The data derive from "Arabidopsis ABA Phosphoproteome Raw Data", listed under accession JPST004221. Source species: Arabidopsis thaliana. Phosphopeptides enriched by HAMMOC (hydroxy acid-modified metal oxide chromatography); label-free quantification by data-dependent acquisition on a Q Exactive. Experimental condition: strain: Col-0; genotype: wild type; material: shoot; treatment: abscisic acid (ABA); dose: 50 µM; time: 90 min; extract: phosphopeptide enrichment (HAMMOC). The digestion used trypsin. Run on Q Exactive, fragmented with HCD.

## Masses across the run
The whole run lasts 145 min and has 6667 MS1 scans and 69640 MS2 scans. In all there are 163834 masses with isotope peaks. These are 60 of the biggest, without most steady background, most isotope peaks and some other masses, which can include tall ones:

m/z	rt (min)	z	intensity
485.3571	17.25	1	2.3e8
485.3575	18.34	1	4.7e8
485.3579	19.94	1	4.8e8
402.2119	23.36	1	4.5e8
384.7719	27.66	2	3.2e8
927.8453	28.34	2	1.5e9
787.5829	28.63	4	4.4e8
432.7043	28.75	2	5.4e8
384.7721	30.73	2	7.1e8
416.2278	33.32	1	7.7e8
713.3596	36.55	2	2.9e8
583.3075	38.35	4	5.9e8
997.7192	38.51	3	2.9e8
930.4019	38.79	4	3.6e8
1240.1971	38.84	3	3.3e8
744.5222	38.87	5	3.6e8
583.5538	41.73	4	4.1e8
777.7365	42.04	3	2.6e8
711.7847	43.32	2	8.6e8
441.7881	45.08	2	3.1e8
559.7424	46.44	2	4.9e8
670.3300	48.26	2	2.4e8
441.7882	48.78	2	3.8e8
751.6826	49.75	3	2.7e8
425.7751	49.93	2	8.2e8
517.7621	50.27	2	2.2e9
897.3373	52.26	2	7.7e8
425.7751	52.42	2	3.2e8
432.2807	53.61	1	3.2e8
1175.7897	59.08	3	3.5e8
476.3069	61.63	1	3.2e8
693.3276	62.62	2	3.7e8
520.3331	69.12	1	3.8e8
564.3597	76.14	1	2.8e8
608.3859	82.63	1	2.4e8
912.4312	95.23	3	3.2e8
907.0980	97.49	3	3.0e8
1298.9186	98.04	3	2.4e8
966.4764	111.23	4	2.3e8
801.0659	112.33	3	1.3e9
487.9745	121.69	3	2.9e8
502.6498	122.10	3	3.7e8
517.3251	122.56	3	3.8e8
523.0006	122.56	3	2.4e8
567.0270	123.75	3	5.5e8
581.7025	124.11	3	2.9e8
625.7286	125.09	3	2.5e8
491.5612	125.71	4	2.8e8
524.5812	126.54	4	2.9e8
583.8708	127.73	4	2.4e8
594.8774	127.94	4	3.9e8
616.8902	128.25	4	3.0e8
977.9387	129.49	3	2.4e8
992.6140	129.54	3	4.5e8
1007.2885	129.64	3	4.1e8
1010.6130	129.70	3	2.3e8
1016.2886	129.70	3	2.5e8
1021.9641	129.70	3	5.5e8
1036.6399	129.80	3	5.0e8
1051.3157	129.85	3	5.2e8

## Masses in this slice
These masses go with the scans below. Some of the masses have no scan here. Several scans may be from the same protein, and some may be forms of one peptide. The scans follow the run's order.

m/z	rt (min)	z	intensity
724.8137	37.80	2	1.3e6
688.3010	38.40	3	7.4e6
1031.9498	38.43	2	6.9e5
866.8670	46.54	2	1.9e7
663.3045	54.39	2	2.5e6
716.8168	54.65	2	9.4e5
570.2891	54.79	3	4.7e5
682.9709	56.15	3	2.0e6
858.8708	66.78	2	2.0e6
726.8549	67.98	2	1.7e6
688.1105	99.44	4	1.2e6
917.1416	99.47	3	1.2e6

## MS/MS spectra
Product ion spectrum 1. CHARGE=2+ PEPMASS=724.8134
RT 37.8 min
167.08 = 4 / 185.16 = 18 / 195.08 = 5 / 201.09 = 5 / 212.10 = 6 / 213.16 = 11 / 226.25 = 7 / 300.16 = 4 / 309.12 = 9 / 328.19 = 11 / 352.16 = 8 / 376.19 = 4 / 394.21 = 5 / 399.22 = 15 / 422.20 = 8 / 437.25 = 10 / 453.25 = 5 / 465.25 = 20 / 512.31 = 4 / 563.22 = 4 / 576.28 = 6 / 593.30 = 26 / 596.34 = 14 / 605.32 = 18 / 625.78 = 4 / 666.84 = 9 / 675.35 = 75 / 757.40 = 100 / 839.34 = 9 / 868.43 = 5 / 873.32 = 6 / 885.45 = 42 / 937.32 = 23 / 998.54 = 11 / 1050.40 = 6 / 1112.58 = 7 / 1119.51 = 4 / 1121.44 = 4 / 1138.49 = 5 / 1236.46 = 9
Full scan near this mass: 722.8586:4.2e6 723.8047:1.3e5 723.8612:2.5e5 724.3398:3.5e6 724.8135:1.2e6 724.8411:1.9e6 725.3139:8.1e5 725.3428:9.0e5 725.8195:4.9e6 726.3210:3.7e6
Peak labels: {"a2+": 185.16, "b2+": 213.16, "int. DAI": 300.16, "b3+": 328.19, "b4+": 399.22, "b5+": 512.31, "y7-H3PO4+": 839.34, "y7-CH4SO+": 873.32, "y7+": 937.32, "y8+": 1050.40, "y9+": 1121.44, "y10-H3PO4+": 1138.49, "y10+": 1236.46}
Peptide: LVDAISQM[+15.9949]NS[+79.9663]M[+15.9949]K
Estimated confidence: 75%
Alternatives: LVDAIS[+79.9663]QM[+15.9949]NSM[+15.9949]K (confidence 15%)
The peaks do not settle the modification site.

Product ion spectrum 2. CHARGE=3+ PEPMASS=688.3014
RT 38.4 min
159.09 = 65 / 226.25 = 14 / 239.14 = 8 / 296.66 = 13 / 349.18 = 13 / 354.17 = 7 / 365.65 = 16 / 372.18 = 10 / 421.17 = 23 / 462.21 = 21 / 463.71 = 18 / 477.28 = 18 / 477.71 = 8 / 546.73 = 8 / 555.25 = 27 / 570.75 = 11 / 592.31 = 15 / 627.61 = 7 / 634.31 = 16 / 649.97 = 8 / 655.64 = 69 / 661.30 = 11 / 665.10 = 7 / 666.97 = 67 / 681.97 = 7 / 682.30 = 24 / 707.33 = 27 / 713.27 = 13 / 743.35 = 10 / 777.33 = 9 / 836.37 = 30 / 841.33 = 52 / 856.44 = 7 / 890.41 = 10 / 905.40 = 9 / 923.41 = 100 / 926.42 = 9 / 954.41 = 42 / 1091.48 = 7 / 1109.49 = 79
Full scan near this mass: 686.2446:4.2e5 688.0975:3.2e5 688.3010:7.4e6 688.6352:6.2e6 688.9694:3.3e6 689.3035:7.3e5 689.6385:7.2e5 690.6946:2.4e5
Peak labels: {"W immonium": 159.09, "y4++": 239.14, "y5++": 296.66, "y3+": 349.18, "y6++": 354.17, "b6-H3PO4++": 372.18, "b6++": 421.17, "y8++": 462.21, "y4+": 477.28, "b7++": 477.71, "y9-NH3++": 546.73, "y9++": 555.25, "b8++": 570.75, "y5+": 592.31, "prec-H3PO4+++": 655.64, "prec-CH4SO+++": 666.97, "prec-H2O+++": 682.30, "y6+": 707.33, "b5+": 713.27, "b6-H3PO4+": 743.35, "b6-CH4SO+": 777.33, "y7+": 836.37, "b6+": 841.33, "b7-H3PO4+": 856.44, "b7-CH4SO+": 890.41, "y8-H2O+": 905.40, "y8+": 923.41, "y15-H3PO4++": 926.42, "b7+": 954.41, "y9-H2O+": 1091.48, "y9+": 1109.49}
Peptide: IRS[+79.9663]EM[+15.9949]QIWSEDDKSSR
Estimated confidence: 99%

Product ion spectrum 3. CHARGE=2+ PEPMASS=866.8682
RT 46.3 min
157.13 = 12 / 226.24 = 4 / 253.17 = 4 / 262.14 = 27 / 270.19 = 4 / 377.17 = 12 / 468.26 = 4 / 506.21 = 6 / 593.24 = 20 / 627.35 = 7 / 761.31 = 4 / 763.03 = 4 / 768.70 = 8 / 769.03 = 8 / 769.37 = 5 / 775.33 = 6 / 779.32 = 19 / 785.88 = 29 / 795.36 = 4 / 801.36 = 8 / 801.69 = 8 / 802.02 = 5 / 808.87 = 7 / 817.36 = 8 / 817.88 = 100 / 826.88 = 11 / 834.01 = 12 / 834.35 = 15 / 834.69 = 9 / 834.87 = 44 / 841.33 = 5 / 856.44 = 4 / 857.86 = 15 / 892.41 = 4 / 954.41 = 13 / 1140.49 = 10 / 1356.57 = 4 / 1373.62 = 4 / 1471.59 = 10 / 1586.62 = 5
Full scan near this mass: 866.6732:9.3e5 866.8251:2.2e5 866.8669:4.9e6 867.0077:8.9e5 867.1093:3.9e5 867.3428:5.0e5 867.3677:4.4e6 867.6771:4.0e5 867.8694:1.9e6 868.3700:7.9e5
Against scan 2, the neutral mass is about 330.16 Da lighter. Recurring here: that scan's b6+ and b7+. Moved by the same mass: that scan's y5+ to 262.14 (y2+ here), y6+ to 377.17 (y3+ here), y7+ to 506.21 (y4+ here), y8+ to 593.24 (y5+ here), y9+ to 779.32 (y6+ here).
Peak labels: {"b2-NH3+": 253.17, "y2+": 262.14, "b2+": 270.19, "y3+": 377.17, "b4-H3PO4+": 468.26, "y4+": 506.21, "y5+": 593.24, "y6-H2O+": 761.31, "y6+": 779.32, "prec-H3PO4++": 817.88, "prec-CH4SO++": 834.87, "b6+": 841.33, "b7-H3PO4+": 856.44, "prec-H2O++": 857.86, "y7+": 892.41, "b7+": 954.41, "b8+": 1140.49, "b10+": 1356.57, "b11-H3PO4+": 1373.62, "b11+": 1471.59, "b12+": 1586.62}
Peptide: IRS[+79.9663]EM[+15.9949]QIWSEDDK
Estimated confidence: 99%

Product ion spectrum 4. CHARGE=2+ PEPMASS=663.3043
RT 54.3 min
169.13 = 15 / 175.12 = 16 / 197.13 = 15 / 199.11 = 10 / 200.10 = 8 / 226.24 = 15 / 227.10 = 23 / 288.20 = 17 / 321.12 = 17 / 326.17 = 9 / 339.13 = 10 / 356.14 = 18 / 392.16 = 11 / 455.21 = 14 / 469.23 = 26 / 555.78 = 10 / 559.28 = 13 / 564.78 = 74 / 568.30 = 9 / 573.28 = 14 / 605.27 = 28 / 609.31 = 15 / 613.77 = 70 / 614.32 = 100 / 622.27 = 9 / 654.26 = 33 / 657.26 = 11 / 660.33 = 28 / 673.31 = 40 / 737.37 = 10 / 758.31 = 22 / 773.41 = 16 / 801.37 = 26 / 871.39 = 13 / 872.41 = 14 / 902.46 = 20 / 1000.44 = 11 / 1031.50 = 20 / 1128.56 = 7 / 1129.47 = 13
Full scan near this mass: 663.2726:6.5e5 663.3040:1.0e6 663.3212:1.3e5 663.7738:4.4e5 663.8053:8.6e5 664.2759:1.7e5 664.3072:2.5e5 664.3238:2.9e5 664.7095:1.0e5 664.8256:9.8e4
Peak labels: {"a2+": 169.13, "y1+": 175.12, "b2+": 197.13, "int. PE-CO": 199.11, "int. PE": 227.10, "y2+": 288.20, "b3+": 326.17, "int. PEE": 356.14, "b4+": 455.21, "int. PEEL": 469.23, "y5-H3PO4+": 559.28, "y10-H3PO4++": 564.78, "b5+": 568.30, "y10++": 613.77, "prec-H3PO4++": 614.32, "y5+": 657.26, "y6-H3PO4+": 660.33, "y6+": 758.31, "y7-H3PO4+": 773.41, "y8-H3PO4+": 902.46, "y8+": 1000.44, "y9-H3PO4+": 1031.50, "y10-H3PO4+": 1128.56}
Peptide: VPEELTSDS[+79.9663]LR
Estimated confidence: 70%
Alternatives: VPEELTS[+79.9663]DSLR (confidence 30%)
The peaks do not settle the modification site.

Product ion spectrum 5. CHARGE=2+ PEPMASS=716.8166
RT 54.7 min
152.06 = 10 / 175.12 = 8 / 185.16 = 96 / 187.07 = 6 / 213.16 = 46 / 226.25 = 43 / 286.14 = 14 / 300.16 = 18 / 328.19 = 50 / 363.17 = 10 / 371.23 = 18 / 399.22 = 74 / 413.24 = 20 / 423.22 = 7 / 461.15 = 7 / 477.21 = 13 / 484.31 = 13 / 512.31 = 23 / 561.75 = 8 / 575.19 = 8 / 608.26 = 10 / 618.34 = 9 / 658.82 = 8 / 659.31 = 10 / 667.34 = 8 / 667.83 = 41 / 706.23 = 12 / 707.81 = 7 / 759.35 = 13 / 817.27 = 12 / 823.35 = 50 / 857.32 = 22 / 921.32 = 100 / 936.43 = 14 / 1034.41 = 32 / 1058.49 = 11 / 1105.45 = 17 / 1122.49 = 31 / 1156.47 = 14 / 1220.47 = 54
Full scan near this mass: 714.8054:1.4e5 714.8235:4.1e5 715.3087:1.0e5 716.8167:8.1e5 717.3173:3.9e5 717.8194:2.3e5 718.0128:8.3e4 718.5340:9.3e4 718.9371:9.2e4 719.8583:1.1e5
Peak labels: {"a2+": 185.16, "int. DA": 187.07, "b2+": 213.16, "int. VDA": 286.14, "int. DAI": 300.16, "b3+": 328.19, "y3-H3PO4+": 363.17, "a4+": 371.23, "b4+": 399.22, "y3+": 461.15, "y4-H3PO4+": 477.21, "a5+": 484.31, "b5+": 512.31, "y10-H3PO4++": 561.75, "y4+": 575.19, "y5-H3PO4+": 608.26, "prec-H3PO4++": 667.83, "y5+": 706.23, "prec-H2O++": 707.81, "y6-NH3+": 817.27, "y7-H3PO4+": 823.35, "y7-CH4SO+": 857.32, "y7+": 921.32, "y8-H3PO4+": 936.43, "y8+": 1034.41, "y9+": 1105.45, "y10-H3PO4+": 1122.49, "y10-CH4SO+": 1156.47, "y10+": 1220.47}
Peptide: LVDAISQMNS[+79.9663]M[+15.9949]K
Estimated confidence: 99%

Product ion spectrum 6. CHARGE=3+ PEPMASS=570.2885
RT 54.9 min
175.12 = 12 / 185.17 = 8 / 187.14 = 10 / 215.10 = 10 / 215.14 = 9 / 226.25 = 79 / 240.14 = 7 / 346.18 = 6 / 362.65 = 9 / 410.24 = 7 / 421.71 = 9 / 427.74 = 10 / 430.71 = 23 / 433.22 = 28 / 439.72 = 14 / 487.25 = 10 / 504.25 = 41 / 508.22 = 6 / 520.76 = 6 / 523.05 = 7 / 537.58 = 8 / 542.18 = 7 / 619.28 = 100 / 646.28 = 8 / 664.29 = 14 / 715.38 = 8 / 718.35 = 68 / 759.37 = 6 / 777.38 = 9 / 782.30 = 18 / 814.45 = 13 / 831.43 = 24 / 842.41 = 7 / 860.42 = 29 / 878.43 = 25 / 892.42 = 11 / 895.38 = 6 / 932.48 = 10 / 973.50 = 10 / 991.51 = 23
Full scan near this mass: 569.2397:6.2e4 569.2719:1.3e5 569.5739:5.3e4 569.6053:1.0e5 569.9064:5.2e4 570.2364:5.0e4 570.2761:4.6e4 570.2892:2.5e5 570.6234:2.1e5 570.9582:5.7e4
Peak labels: {"y1+": 175.12, "int. IT-CO": 187.14, "int. VD": 215.10, "int. IT": 215.14, "b2-H2O+": 240.14, "y3+": 346.18, "b8-H2O++": 430.71, "y4+": 433.22, "b8++": 439.72, "b9-H2O++": 487.25, "y5+": 504.25, "y6+": 619.28, "b6-H2O+": 646.28, "b6+": 664.29, "y7+": 718.35, "b7-H2O+": 759.37, "b7+": 777.38, "y8+": 831.43, "b8-H2O+": 860.42, "b8+": 878.43, "y9+": 932.48, "b9-H2O+": 973.50, "b9+": 991.51}
Peptide: EKGGYEITIVDASNGR
Estimated confidence: 99%

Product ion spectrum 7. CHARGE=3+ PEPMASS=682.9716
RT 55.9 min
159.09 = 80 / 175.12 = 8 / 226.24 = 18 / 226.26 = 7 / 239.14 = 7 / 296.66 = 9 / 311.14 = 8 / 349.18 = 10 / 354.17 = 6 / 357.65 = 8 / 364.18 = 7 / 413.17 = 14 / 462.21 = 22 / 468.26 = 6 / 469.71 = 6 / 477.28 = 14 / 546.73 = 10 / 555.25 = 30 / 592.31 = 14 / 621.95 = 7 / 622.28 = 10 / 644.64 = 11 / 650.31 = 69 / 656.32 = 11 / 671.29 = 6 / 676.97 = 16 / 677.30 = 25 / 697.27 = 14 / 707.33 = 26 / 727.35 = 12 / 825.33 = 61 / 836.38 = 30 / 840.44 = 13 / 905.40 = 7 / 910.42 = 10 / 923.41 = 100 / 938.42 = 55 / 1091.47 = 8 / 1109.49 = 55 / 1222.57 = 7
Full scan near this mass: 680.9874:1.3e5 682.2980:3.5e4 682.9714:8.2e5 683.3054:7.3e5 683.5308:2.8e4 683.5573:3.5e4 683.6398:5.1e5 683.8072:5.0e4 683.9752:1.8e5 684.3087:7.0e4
Compared with scan 2, this peptide measures about 15.99 Da lighter. Recurring here: that scan's y5++, y6+, y6++, y7+, y8+, y8++, y9+ and y9++. Moved by the same mass, divided by the ion's charge: scan 2's b5+ to 697.27, b6+ to 825.33, b6++ to 413.17, b7+ to 938.42, b7++ to 469.71.
Peak labels: {"W immonium": 159.09, "y1+": 175.12, "y4++": 239.14, "y5++": 296.66, "y3+": 349.18, "y6++": 354.17, "b6-H3PO4++": 364.18, "b6++": 413.17, "y8++": 462.21, "b4-H3PO4+": 468.26, "b7++": 469.71, "y4+": 477.28, "y9-NH3++": 546.73, "y9++": 555.25, "y5+": 592.31, "prec-H3PO4+++": 650.31, "prec-H2O+++": 676.97, "prec-NH3+++": 677.30, "b5+": 697.27, "y6+": 707.33, "b6-H3PO4+": 727.35, "b6+": 825.33, "y7+": 836.38, "b7-H3PO4+": 840.44, "y8-H2O+": 905.40, "a7+": 910.42, "y8+": 923.41, "b7+": 938.42, "y9-H2O+": 1091.47, "y9+": 1109.49, "y10+": 1222.57}
Peptide: IRS[+79.9663]EMQIWSEDDKSSR
Estimated confidence: 99%

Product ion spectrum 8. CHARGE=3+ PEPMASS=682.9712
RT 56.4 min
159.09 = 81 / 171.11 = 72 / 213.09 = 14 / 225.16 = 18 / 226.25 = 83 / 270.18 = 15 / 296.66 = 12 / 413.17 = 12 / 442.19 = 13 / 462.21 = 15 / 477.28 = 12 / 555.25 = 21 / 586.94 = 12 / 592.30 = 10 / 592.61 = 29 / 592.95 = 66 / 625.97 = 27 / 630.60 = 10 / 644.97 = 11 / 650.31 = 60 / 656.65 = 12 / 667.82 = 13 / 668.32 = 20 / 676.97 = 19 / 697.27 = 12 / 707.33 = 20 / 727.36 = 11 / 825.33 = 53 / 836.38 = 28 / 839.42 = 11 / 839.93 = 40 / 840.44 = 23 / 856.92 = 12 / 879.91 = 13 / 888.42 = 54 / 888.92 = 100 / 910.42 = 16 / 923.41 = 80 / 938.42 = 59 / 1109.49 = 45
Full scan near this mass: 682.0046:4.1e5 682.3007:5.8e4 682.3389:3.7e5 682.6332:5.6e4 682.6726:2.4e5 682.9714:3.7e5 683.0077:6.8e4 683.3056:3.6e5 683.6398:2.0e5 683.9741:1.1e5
The same precursor as scan 7. Shared peaks include scan 7's y5+, y5++, y6+, y7+, y8+, y8++, y9+ and y9++.
Peak labels: {"W immonium": 159.09, "y5++": 296.66, "b6++": 413.17, "y8++": 462.21, "y4+": 477.28, "y9++": 555.25, "y5+": 592.30, "prec-H3PO4+++": 650.31, "prec-H2O+++": 676.97, "b5+": 697.27, "y6+": 707.33, "b6-H3PO4+": 727.36, "b6+": 825.33, "y7+": 836.38, "b7-H3PO4+": 840.44, "a7+": 910.42, "y8+": 923.41, "b7+": 938.42, "y9+": 1109.49}
Peptide: IRS[+79.9663]EMQIWSEDDKSSR
Estimated confidence: 99%

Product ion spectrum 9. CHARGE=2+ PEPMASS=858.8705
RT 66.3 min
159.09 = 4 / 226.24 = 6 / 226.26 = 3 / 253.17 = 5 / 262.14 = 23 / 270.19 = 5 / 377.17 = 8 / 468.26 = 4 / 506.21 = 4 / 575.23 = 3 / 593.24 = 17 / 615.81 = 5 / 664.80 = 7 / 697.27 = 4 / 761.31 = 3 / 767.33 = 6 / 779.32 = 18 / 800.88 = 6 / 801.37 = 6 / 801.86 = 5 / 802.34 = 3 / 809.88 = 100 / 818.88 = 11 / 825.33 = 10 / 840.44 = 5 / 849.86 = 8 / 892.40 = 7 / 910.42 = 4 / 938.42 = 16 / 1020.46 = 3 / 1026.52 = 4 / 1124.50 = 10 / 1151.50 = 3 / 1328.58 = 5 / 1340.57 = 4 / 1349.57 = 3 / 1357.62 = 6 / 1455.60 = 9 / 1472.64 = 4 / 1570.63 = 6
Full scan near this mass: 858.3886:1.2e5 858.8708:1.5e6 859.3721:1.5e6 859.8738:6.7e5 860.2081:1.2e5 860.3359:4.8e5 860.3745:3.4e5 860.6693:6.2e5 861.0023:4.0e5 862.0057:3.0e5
Relative to scan 3, this peptide measures about 16.00 Da lighter. The peaks in common include that scan's b2+, y2+, y3+, y4+, y5+, y6+ and y7+. Moved by the same mass: scan 3's b6+ to 825.33, b7+ to 938.42, b8+ to 1124.50, b10+ to 1340.57, b11+ to 1455.60.
Peak labels: {"W immonium": 159.09, "b2-NH3+": 253.17, "y2+": 262.14, "b2+": 270.19, "y3+": 377.17, "b4-H3PO4+": 468.26, "y4+": 506.21, "y5-H2O+": 575.23, "y5+": 593.24, "b5+": 697.27, "y6-H2O+": 761.31, "y6+": 779.32, "prec-H3PO4++": 809.88, "b6+": 825.33, "b7-H3PO4+": 840.44, "prec-H2O++": 849.86, "y7+": 892.40, "a7+": 910.42, "b7+": 938.42, "y8+": 1020.46, "b8-H3PO4+": 1026.52, "b8+": 1124.50, "y9+": 1151.50, "b10+": 1340.57, "y11-H3PO4+": 1349.57, "b11-H3PO4+": 1357.62, "b11+": 1455.60, "b12-H3PO4+": 1472.64, "b12+": 1570.63}
Peptide: IRS[+79.9663]EMQIWSEDDK
Estimated confidence: 99%

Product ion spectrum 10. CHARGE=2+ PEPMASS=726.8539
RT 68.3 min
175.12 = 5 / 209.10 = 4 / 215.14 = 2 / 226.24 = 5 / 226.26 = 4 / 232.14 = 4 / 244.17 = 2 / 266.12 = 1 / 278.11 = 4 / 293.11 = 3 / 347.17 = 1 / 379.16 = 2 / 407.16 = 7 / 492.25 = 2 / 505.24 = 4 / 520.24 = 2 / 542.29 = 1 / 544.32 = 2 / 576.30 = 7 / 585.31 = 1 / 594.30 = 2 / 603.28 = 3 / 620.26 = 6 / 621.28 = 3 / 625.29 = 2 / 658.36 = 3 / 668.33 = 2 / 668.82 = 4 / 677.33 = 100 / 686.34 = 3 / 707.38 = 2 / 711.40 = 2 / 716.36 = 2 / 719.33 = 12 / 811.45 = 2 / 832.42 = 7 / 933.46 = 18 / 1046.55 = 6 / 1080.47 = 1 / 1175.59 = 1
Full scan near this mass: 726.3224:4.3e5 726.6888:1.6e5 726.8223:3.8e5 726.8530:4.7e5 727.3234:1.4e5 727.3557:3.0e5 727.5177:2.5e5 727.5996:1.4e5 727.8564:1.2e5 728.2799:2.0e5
Peak labels: {"y1+": 175.12, "y2+": 232.14, "b3+": 278.11, "y3+": 347.17, "a4+": 379.16, "b4+": 407.16, "a5+": 492.25, "y5+": 505.24, "b5+": 520.24, "b6-H2O+": 603.28, "y6+": 620.26, "b6+": 621.28, "b7-H2O+": 716.36, "y7+": 719.33, "y8+": 832.42, "y9+": 933.46, "y10+": 1046.55, "y11+": 1175.59}
Peptide: GGYEITIVDASN[+0.9840]GR
Estimated confidence: 98%

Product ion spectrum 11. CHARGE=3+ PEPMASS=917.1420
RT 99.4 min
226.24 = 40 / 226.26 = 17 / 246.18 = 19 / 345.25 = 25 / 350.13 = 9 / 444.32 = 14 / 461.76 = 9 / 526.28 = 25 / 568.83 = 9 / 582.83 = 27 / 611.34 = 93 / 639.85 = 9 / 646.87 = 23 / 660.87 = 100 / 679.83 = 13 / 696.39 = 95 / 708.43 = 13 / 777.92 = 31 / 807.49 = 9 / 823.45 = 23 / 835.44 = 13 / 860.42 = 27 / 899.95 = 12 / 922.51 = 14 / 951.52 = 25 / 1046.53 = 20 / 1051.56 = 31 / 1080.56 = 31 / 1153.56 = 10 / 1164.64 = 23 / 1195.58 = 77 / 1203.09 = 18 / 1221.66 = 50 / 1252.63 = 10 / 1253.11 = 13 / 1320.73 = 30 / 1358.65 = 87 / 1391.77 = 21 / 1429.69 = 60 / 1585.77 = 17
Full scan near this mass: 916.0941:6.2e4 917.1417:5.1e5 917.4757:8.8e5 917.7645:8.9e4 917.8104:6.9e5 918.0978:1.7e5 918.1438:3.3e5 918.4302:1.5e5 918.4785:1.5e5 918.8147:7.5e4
Peak labels: {"y2+": 246.18, "y3+": 345.25, "int. AYD": 350.13, "y4+": 444.32, "b8++": 461.76, "b9++": 526.28, "b10++": 582.83, "b11++": 611.34, "b12++": 660.87, "y11++": 679.83, "b13++": 696.39, "y6+": 708.43, "b14++": 777.92, "b7+": 807.49, "y7+": 823.45, "b16++": 899.95, "b8+": 922.51, "y8+": 951.52, "b9+": 1051.56, "y9+": 1080.56, "b20++": 1153.56, "b10+": 1164.64, "y10+": 1195.58, "b21++": 1203.09, "b11+": 1221.66, "b22++": 1252.63, "b12+": 1320.73, "y11+": 1358.65, "b13+": 1391.77, "y12+": 1429.69, "y14+": 1585.77}
Peptide: KPAHLFLDEIGVAYDEQDTYVVVK
Estimated confidence: 99%

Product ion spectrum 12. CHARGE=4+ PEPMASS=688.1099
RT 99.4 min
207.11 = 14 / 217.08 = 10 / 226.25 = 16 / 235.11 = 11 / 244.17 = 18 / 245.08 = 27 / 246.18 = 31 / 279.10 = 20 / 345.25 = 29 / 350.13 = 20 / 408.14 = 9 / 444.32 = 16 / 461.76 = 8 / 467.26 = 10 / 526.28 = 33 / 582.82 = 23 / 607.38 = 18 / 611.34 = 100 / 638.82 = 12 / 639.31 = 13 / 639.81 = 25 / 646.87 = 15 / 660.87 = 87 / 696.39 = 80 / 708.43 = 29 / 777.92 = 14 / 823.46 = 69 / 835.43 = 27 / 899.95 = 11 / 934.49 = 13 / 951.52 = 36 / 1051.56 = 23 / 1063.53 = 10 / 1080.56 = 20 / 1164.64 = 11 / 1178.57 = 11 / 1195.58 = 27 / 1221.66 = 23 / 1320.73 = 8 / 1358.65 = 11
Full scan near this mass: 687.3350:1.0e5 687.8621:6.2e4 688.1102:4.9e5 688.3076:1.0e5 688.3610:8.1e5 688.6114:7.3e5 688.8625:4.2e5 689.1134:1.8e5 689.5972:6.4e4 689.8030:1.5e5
Same neutral mass as scan 11, in a different charge state and at about the same time. The peaks in common include scan 11's y3+, y4+, y6+, y7+, y8+, y9+, y10+ and y11+.
Peak labels: {"int. AY-CO": 207.11, "int. DT": 217.08, "int. AY": 235.11, "int. DE": 245.08, "y2+": 246.18, "int. YD": 279.10, "y3+": 345.25, "int. AYD": 350.13, "int. YDE": 408.14, "y4+": 444.32, "b8++": 461.76, "y8-H2O++": 467.26, "b9++": 526.28, "b10++": 582.82, "y5+": 607.38, "b11++": 611.34, "b12++": 660.87, "b13++": 696.39, "y6+": 708.43, "b14++": 777.92, "y7+": 823.46, "b15++": 835.43, "b16++": 899.95, "y8-NH3+": 934.49, "y8+": 951.52, "b9+": 1051.56, "y9-NH3+": 1063.53, "y9+": 1080.56, "b10+": 1164.64, "y10+": 1195.58, "b11+": 1221.66, "b12+": 1320.73, "y11+": 1358.65}
Peptide: KPAHLFLDEIGVAYDEQDTYVVVK
Estimated confidence: 99%

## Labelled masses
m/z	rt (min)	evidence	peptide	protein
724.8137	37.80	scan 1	LVDAISQM[+15.9949]NS[+79.9663]M[+15.9949]K (site uncertain)	SPS4
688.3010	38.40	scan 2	IRS[+79.9663]EM[+15.9949]QIWSEDDKSSR	SPS4
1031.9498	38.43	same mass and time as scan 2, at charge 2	IRS[+79.9663]EM[+15.9949]QIWSEDDKSSR	SPS4
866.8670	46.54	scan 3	IRS[+79.9663]EM[+15.9949]QIWSEDDK	SPS4
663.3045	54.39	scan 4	VPEELTSDS[+79.9663]LR (site uncertain)	SPS4
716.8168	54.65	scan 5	LVDAISQMNS[+79.9663]M[+15.9949]K	SPS4
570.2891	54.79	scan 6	EKGGYEITIVDASNGR	petA
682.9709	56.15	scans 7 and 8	IRS[+79.9663]EMQIWSEDDKSSR	SPS4
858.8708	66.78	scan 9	IRS[+79.9663]EMQIWSEDDK	SPS4
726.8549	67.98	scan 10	GGYEITIVDASN[+0.9840]GR	petA
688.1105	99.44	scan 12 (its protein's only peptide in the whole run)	KPAHLFLDEIGVAYDEQDTYVVVK	THI1 (rests on one peptide)
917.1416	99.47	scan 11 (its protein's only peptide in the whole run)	KPAHLFLDEIGVAYDEQDTYVVVK	THI1 (rests on one peptide)

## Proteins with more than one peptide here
- Scans 1, 2, 3, 4, 5, 7, 8 and 9: 4 peptides of Sucrose-phosphate synthase 4 (SPS4, F4JLK2). These scans cover residues 178-193, 709-719 and 749-760 of its 1050 residues.
- Scans 6 and 10: 2 peptides of Cytochrome f (petA, P56771). These scans cover residues 221-236 of its 320 residues.